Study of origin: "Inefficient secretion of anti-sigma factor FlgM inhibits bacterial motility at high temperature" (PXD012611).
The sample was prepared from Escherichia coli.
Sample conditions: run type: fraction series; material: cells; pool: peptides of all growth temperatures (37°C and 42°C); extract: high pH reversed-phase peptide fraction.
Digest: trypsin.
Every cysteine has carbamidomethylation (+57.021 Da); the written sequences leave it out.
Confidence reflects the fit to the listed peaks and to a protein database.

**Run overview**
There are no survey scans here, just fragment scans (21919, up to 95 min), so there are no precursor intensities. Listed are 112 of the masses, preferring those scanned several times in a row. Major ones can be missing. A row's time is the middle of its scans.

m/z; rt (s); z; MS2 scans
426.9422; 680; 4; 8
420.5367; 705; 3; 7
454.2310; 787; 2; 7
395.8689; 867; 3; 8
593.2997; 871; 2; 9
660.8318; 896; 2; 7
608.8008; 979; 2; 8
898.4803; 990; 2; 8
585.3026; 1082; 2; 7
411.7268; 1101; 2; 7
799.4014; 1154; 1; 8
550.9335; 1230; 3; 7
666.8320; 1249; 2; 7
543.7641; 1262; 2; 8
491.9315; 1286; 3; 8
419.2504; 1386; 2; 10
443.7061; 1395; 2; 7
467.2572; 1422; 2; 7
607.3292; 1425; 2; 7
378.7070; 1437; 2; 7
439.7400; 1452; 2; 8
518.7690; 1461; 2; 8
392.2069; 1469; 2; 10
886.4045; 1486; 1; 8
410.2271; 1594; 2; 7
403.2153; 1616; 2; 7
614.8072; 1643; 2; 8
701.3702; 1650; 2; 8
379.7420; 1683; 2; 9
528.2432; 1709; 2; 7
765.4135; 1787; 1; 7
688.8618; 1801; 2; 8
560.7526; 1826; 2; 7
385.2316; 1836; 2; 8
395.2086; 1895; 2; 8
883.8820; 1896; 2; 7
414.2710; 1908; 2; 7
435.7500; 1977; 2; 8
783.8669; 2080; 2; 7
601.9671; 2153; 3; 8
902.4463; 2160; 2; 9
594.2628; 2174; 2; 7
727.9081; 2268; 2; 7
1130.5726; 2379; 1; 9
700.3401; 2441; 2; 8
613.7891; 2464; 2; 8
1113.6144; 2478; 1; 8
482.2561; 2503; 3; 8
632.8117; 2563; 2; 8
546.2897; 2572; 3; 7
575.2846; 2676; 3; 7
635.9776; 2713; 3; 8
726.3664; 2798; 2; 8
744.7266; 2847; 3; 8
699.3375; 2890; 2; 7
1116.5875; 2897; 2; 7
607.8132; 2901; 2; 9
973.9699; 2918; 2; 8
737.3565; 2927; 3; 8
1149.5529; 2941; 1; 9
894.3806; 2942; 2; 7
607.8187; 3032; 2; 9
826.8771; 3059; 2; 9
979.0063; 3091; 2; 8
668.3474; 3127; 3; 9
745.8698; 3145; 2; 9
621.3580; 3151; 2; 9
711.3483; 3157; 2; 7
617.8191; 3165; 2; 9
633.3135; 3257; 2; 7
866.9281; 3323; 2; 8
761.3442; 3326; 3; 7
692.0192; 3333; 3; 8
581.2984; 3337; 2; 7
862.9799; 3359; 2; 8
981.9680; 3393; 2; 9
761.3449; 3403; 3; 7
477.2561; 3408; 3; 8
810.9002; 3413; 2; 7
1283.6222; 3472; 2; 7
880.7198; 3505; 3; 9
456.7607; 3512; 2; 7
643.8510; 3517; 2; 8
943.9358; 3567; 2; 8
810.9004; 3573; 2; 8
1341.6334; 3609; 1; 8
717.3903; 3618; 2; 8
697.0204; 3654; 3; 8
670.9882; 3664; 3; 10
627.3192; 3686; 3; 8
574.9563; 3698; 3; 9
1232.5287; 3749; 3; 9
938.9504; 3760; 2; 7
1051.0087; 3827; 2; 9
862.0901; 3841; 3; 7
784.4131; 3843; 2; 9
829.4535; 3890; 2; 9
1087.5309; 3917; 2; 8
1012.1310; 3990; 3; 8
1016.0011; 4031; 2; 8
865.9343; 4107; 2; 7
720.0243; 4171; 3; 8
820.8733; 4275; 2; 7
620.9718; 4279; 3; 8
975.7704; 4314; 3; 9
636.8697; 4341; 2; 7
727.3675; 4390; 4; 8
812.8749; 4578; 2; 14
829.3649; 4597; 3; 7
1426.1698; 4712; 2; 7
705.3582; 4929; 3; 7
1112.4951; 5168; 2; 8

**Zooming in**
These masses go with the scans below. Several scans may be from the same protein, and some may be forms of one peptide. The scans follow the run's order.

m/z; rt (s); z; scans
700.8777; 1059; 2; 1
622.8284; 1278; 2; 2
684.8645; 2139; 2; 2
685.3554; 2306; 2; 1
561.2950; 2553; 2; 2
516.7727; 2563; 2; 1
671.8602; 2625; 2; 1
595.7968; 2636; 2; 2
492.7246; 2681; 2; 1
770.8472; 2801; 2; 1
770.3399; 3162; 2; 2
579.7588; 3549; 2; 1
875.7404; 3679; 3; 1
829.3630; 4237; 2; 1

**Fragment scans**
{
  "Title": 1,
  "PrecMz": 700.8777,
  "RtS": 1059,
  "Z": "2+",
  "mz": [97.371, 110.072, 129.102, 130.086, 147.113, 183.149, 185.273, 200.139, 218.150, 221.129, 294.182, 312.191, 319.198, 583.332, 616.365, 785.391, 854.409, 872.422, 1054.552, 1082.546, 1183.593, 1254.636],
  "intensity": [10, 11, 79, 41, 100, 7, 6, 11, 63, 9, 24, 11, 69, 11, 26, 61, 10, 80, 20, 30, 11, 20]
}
Peptide call: RIQGQSDSPLTAK [0.99]
From: Probable phosphoglycerate mutase GpmB (gpmB, P0A7A3)
Matched peaks:
129.102  y_1-H2O
130.086  y_1-NH3
147.113  y_1
200.139  y_2-H2O
218.150  y_2
294.182  internal-PLT-H2O
312.191  internal-PLT
319.198  y_3
583.332  b_5
616.365  y_6
785.391  b_7
854.409  b_8-H2O
872.422  b_8
1254.636  b_12

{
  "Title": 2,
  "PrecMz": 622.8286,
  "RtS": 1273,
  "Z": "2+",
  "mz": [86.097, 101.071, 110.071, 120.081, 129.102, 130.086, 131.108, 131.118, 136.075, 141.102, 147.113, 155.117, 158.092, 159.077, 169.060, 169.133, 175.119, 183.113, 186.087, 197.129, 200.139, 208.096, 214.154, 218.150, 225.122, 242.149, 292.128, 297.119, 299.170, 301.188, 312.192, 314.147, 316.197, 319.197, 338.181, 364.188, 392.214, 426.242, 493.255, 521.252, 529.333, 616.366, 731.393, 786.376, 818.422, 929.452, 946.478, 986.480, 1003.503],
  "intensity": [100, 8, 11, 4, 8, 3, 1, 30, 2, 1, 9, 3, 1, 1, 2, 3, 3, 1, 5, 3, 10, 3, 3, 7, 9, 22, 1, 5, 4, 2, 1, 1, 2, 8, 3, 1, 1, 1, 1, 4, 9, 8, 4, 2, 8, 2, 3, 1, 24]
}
Compared with scan 1, this peptide measures about 156.10 Da lighter. Recurring here: scan 1's y_1, y_2, y_3 and y_6.
Peptide call: IQGQSDSPLTAK [0.99]
From: Probable phosphoglycerate mutase GpmB (gpmB, P0A7A3)
Matched peaks:
86.097  immonium L/I
101.071  immonium Q
129.102  y_1-H2O
130.086  y_1-NH3
147.113  y_1
158.092  internal-QG-CO
186.087  internal-QG
200.139  y_2-H2O
214.154  a_2
218.150  y_2
225.122  b_2-NH3
242.149  b_2
299.170  b_3
301.188  y_3-H2O
312.192  internal-PLT
314.147  internal-QGQ
319.197  y_3
493.255  y_10-H2O 2+
529.333  y_5
616.366  y_6
731.393  y_7
818.422  y_8
929.452  y_9-NH3
946.478  y_9
986.480  y_10-NH3
1003.503  y_10

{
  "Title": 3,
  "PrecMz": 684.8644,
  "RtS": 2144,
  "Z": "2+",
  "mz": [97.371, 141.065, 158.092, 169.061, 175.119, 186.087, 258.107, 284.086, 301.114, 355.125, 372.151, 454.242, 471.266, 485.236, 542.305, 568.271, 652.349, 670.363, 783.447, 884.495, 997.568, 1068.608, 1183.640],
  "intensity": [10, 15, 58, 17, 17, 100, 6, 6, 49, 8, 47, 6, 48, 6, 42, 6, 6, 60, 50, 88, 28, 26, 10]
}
Peptide call: NADALTLQAPAQR [0.99]
From: Glucose-1-phosphatase (agp, P19926)
Matched peaks:
158.092  a_2
169.061  b_2-NH3
175.119  y_1
186.087  b_2
258.107  internal-ADA
284.086  b_3-NH3
301.114  b_3
355.125  b_4-NH3
372.151  b_4
454.242  y_4-NH3
471.266  y_4
485.236  b_5
542.305  y_5
568.271  b_6-H2O
670.363  y_6
783.447  y_7
884.495  y_8
1068.608  y_10
1183.640  y_11

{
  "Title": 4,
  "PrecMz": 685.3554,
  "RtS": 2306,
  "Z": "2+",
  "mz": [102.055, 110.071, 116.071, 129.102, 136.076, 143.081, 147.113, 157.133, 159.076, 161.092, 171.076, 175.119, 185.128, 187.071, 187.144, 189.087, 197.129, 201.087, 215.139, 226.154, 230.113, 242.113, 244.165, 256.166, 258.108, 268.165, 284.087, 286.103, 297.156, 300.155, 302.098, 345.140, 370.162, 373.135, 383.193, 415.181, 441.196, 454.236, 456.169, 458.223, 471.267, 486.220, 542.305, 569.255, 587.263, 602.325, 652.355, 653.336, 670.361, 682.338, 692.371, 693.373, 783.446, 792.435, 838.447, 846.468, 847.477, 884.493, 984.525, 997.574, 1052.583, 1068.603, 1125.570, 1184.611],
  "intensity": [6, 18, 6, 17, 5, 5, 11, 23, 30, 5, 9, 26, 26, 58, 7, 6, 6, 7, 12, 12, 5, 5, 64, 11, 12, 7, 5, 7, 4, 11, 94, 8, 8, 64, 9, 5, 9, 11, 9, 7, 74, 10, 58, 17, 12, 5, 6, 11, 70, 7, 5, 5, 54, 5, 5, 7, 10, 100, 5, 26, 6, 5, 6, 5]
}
Compared with scan 3, the neutral mass is about 0.98 Da heavier. Recurring here: scan 3's y_1, y_4, y_5, y_6, y_7 and y_8. Moved by the same mass: that scan's b_2 to 187.071, b_3 to 302.098, b_4 to 373.135, b_5 to 486.220.
Peptide call: N[+0.9840]ADALTLQAPAQR [0.99]
From: Glucose-1-phosphatase (agp, P19926)
Matched peaks:
157.133  internal-AL-CO
159.076  a_2
175.119  y_1
185.128  internal-AL
187.071  b_2
187.144  internal-LT-CO
197.129  internal-LT-H2O
215.139  internal-LT
258.108  internal-ADA
284.087  b_3-H2O
297.156  internal-QAP
300.155  internal-DAL
302.098  b_3
345.140  a_4
373.135  b_4
454.236  y_4-NH3
458.223  a_5
471.267  y_4
486.220  b_5
542.305  y_5
569.255  b_6-H2O
587.263  b_6
653.336  y_6-NH3
670.361  y_6
682.338  b_7-H2O
783.446  y_7
884.493  y_8
997.574  y_9

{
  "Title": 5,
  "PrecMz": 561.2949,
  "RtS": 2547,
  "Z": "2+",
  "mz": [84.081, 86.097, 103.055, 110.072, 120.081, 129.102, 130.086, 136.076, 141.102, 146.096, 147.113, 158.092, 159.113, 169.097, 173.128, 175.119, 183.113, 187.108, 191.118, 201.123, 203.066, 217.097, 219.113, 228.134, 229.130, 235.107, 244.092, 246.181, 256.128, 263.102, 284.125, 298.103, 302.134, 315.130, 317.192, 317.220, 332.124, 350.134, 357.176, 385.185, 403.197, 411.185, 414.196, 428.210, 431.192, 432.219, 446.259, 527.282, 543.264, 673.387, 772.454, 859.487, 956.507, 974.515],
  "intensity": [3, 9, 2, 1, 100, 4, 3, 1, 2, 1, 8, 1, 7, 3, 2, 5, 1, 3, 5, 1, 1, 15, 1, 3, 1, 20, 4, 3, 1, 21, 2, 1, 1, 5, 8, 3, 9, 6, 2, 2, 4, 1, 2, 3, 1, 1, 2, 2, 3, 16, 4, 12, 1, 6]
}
Peptide call: FDSVLNEAVK [0.99]
From: Glucose-1-phosphatase (agp, P19926)
Matched peaks:
84.081  immonium K-NH3
86.097  immonium L/I
120.081  immonium F
129.102  y_1-H2O
130.086  y_1-NH3
147.113  y_1
159.113  internal-SV-CO
169.097  internal-SV-H2O
187.108  internal-SV
203.066  internal-DS
228.134  internal-LN
235.107  a_2
244.092  internal-NE
246.181  y_2
263.102  b_2
284.125  internal-DSV-H2O
302.134  internal-DSV
315.130  internal-NEA
317.220  y_3
332.124  b_3-H2O
350.134  b_3
357.176  internal-LNE
414.196  internal-NEAV
431.192  b_4-H2O
446.259  y_4
673.387  y_6
772.454  y_7
859.487  y_8
956.507  y_9-H2O
974.515  y_9

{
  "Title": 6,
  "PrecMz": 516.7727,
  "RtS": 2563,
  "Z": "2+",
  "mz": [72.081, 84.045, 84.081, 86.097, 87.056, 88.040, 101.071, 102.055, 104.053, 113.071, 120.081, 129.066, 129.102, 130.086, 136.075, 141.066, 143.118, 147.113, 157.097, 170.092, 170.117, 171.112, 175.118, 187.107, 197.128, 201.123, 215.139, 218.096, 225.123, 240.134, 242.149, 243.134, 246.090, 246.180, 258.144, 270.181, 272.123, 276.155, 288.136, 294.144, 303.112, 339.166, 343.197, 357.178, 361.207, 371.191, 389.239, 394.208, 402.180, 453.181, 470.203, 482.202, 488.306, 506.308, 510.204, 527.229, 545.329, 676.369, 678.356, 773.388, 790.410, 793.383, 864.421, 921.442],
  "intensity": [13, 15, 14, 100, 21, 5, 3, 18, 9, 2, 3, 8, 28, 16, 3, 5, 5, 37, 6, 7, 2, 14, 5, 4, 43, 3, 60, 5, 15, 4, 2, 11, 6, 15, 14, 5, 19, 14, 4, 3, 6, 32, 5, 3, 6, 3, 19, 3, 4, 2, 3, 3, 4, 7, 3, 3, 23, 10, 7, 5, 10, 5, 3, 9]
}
Peptide call: ELNMGVLEK [0.99]
From: Probable phosphoglycerate mutase GpmB (gpmB, P0A7A3)
Matched peaks:
72.081  immonium V
84.045  immonium E-H2O
84.081  immonium K-NH3
86.097  immonium L/I
87.056  immonium N
102.055  a_1
104.053  immonium M
129.102  y_1-H2O
130.086  y_1-NH3
147.113  y_1
157.097  internal-GV
215.139  a_2
218.096  internal-NM-CO
225.123  b_2-H2O
243.134  b_2
246.090  internal-NM
258.144  y_2-H2O
270.181  internal-GVL
276.155  y_2
288.136  internal-MGV
303.112  internal-NMG
339.166  b_3-H2O
357.178  b_3
389.239  y_3
402.180  internal-NMGV
470.203  b_4-H2O
488.306  y_4
527.229  b_5-H2O
545.329  y_5
676.369  y_6
773.388  y_7-NH3
790.410  y_7

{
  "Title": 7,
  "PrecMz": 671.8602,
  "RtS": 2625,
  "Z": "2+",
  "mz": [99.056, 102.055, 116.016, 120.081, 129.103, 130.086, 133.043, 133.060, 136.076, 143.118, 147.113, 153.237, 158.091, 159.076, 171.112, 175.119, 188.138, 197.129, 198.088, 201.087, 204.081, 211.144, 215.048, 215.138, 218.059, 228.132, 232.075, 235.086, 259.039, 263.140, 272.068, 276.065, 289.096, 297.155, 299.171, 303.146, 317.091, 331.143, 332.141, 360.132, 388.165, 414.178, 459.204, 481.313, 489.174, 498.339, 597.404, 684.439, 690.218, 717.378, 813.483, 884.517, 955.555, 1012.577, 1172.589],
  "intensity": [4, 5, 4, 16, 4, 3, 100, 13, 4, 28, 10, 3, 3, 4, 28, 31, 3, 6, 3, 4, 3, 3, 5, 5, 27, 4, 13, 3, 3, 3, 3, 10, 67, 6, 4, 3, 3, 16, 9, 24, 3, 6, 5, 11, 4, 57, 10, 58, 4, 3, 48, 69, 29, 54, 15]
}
Peptide call: VACGAAESVPLIR [0.99]
From: 23S rRNA (guanosine-2'-O-)-methyltransferase RlmB (rlmB, P63179)
Matched peaks:
102.055  immonium E
133.043  immonium C(cam)
143.118  a_2
158.091  y_1-NH3
171.112  b_2
175.119  y_1
197.129  internal-VP
201.087  internal-AE
204.081  internal-AC-CO
211.144  internal-PL
218.059  internal-CG
232.075  internal-AC
289.096  internal-ACG
303.146  a_3
331.143  b_3
360.132  internal-ACGA
388.165  b_4
459.204  b_5
481.313  y_4-NH3
498.339  y_4
597.404  y_5
684.439  y_6
813.483  y_7
884.517  y_8
955.555  y_9
1012.577  y_10

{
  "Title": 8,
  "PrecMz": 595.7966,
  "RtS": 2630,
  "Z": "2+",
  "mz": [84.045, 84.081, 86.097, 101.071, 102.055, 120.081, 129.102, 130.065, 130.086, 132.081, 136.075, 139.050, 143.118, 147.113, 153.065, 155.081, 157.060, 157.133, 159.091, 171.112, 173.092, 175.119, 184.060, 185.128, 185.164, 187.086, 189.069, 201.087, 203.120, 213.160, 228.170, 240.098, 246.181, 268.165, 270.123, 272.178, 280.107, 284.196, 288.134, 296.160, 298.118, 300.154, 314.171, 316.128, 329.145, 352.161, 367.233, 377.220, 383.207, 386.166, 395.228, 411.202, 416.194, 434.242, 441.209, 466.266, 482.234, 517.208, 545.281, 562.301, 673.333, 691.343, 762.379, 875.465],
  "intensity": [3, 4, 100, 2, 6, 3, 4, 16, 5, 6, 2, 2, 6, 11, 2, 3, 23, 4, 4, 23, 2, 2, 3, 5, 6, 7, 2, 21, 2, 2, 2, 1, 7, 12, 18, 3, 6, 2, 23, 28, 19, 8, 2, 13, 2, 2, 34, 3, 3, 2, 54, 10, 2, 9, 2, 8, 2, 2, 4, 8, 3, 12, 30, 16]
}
Peptide call: EWLAEQGMVK [0.99]
From: Glucose-1-phosphatase (agp, P19926)
Matched peaks:
84.045  immonium E-H2O
84.081  immonium K-NH3
86.097  immonium L/I
101.071  immonium Q
102.055  a_1
129.102  y_1-H2O
130.086  y_1-NH3
147.113  y_1
157.133  internal-LA-CO
159.091  immonium W
173.092  internal-AE-CO
185.128  internal-LA
189.069  internal-GM
201.087  internal-AE
228.170  y_2-H2O
246.181  y_2
288.134  a_2
296.160  internal-LAE-H2O
298.118  b_2-H2O
314.171  internal-LAE
316.128  b_2
329.145  internal-AEQ
377.220  y_3
386.166  internal-AEQG
411.202  b_3-H2O
416.194  internal-QGMV
434.242  y_4
482.234  b_4-H2O
562.301  y_5
673.333  y_6-H2O
691.343  y_6
762.379  y_7
875.465  y_8

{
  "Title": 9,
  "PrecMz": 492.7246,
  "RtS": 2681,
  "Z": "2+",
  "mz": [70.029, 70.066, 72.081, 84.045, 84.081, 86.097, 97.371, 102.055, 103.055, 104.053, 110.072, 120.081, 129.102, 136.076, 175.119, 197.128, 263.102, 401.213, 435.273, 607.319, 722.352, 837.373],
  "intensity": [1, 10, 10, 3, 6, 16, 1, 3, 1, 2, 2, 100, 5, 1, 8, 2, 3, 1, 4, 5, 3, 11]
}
Peptide call: FN[+0.9840]DGDFLR [0.99]
From: Maltodextrin phosphorylase (malP, P00490)
Matched peaks:
86.097  immonium L/I
120.081  immonium F
175.119  y_1
263.102  b_2
435.273  y_3
607.319  y_5
722.352  y_6
837.373  y_7

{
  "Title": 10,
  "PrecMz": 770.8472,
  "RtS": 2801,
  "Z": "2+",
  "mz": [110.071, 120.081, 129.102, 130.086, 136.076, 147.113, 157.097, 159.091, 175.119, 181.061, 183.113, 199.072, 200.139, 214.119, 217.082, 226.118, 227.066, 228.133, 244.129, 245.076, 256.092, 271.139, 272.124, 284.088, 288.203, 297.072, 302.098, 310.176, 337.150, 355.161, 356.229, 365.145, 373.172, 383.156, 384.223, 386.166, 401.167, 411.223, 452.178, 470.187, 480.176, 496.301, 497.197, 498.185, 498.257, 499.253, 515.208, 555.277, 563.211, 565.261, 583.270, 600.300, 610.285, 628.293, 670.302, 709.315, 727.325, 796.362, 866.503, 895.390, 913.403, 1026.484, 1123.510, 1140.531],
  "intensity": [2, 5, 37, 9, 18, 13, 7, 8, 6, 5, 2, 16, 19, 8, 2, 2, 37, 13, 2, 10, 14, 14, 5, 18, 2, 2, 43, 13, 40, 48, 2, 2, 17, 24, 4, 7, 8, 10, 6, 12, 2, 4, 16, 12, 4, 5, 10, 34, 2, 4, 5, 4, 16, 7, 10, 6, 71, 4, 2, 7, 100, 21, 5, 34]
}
Peptide call: EDGVNIWGDGSTYK [0.99]
From: Argininosuccinate synthase (argG, P0A6E4)
Matched peaks:
129.102  y_1-H2O
130.086  y_1-NH3
136.076  immonium Y
147.113  y_1
157.097  internal-GV
159.091  immonium W
200.139  internal-NI-CO
214.119  internal-VN
217.082  a_2
227.066  b_2-H2O
228.133  internal-NI
245.076  b_2
271.139  internal-GVN
272.124  internal-DGV
284.088  b_3-H2O
302.098  b_3
310.176  y_2
355.161  y_7-H2O 2+
373.172  a_4
383.156  b_4-H2O
384.223  internal-GVNI
386.166  internal-DGVN
401.167  b_4
411.223  y_3
497.197  b_5-H2O
498.185  b_5-NH3
498.257  y_4
515.208  b_5
555.277  y_5
600.300  a_6
610.285  b_6-H2O
628.293  b_6
670.302  y_6
709.315  y_7-H2O
727.325  y_7
796.362  b_7-H2O
895.390  y_8-H2O
913.403  y_8
1026.484  y_9
1123.510  y_10-NH3
1140.531  y_10

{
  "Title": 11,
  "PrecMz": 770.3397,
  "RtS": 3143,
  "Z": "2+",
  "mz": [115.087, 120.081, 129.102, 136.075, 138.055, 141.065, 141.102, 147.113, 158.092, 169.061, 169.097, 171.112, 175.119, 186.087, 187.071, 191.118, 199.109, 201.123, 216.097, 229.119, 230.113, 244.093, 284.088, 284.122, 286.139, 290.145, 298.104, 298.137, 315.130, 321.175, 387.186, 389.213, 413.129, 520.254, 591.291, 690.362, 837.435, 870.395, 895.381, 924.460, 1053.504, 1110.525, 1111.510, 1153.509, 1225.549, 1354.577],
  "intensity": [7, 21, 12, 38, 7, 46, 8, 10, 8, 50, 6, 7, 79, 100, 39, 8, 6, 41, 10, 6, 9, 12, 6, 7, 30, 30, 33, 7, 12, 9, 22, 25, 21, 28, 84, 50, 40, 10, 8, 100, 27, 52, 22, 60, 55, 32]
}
Peptide call: no reliable match

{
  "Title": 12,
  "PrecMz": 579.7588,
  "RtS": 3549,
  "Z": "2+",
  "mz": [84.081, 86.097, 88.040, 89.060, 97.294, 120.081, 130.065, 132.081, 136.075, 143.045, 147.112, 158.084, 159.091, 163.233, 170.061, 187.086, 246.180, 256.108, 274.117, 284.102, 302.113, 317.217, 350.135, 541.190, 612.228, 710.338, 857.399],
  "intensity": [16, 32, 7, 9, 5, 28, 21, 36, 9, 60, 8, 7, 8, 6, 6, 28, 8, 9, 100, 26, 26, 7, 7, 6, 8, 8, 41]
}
Peptide call: DWFDYDAVK [0.99]
From: Asparagine synthetase B [glutamine-hydrolyzing] (asnB, P22106)
Matched peaks:
84.081  immonium K-NH3
88.040  a_1
120.081  immonium F
136.075  immonium Y
147.112  y_1
159.091  immonium W
246.180  y_2
274.117  a_2
284.102  b_2-H2O
302.113  b_2
317.217  y_3
350.135  internal-YDA
541.190  internal-FDYD
710.338  y_6
857.399  y_7

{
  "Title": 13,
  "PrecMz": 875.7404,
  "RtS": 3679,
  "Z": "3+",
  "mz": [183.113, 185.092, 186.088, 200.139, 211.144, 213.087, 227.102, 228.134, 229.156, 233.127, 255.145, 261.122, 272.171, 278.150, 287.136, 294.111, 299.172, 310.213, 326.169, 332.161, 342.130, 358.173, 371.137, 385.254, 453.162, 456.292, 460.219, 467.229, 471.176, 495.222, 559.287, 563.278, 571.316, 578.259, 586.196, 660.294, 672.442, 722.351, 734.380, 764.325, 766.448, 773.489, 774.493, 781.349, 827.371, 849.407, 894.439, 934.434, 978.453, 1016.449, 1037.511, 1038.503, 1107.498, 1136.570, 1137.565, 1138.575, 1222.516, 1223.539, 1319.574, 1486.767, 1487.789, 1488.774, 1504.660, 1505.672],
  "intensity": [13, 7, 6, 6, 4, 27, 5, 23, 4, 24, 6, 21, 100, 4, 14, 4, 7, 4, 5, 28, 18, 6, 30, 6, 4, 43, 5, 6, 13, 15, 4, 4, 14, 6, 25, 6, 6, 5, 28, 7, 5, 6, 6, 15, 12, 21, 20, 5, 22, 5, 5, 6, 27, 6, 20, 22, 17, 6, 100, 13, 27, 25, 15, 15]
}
Peptide call: GAVPYAYTANLGQPDEEDYDAIPR [0.99]
From: Argininosuccinate synthase (argG, P0A6E4)
Matched peaks:
185.092  internal-PD-CO
186.088  internal-AN
200.139  a_3
211.144  internal-IP
213.087  internal-PD
228.134  b_3
233.127  internal-PY-CO
255.145  y_2-NH3
261.122  internal-PY
272.171  y_2
287.136  internal-TAN
299.172  internal-ANL
332.161  internal-PYA
342.130  internal-PDE
385.254  y_3
456.292  y_4
495.222  internal-PYAY
559.287  b_6
571.316  y_5
586.196  internal-PDEED
660.294  y_11 2+
722.351  b_7
734.380  y_6
849.407  y_7
894.439  b_9
978.453  y_8
1107.498  y_9
1222.516  y_10
1319.574  y_11
1504.660  y_13
1505.672  y_13 isotope

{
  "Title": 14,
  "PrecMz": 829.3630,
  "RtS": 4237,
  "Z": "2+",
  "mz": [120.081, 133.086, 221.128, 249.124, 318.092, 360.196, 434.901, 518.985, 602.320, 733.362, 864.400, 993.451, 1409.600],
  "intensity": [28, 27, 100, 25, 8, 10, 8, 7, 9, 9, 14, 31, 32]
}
Peptide call: TFSDDVEMMLEANR [0.90]
From: Argininosuccinate synthase (argG, P0A6E4)
Matched peaks:
120.081  immonium F
221.128  a_2
249.124  b_2
318.092  internal-SDD
360.196  y_3
602.320  y_5
733.362  y_6
864.400  y_7
993.451  y_8
1409.600  y_12

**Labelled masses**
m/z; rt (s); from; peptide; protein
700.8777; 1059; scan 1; RIQGQSDSPLTAK; gpmB
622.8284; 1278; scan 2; IQGQSDSPLTAK; gpmB
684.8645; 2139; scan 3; NADALTLQAPAQR; agp
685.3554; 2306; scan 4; N[+0.9840]ADALTLQAPAQR; agp
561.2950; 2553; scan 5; FDSVLNEAVK; agp
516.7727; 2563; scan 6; ELNMGVLEK; gpmB
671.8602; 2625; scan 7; VACGAAESVPLIR; rlmB
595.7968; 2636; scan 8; EWLAEQGMVK; agp
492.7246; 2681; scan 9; FN[+0.9840]DGDFLR; malP
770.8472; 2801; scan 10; EDGVNIWGDGSTYK; argG
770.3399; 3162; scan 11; no label; -
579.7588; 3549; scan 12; DWFDYDAVK; asnB
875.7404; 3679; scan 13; GAVPYAYTANLGQPDEEDYDAIPR; argG
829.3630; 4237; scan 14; TFSDDVEMMLEANR; argG

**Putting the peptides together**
- Scans 1, 2 and 6: 3 peptides of Probable phosphoglycerate mutase GpmB (gpmB, P0A7A3). These scans cover residues 19-31 and 82-90 of its 215 residues.
- Scans 3, 4, 5 and 8: 3 peptides of Glucose-1-phosphatase (agp, P19926). These scans cover residues 88-97, 371-383 and 404-413 of its 413 residues.
- Scans 10, 13 and 14: 3 peptides of Argininosuccinate synthase (argG, P0A6E4). These scans cover residues 35-58, 120-133 and 253-266 of its 447 residues.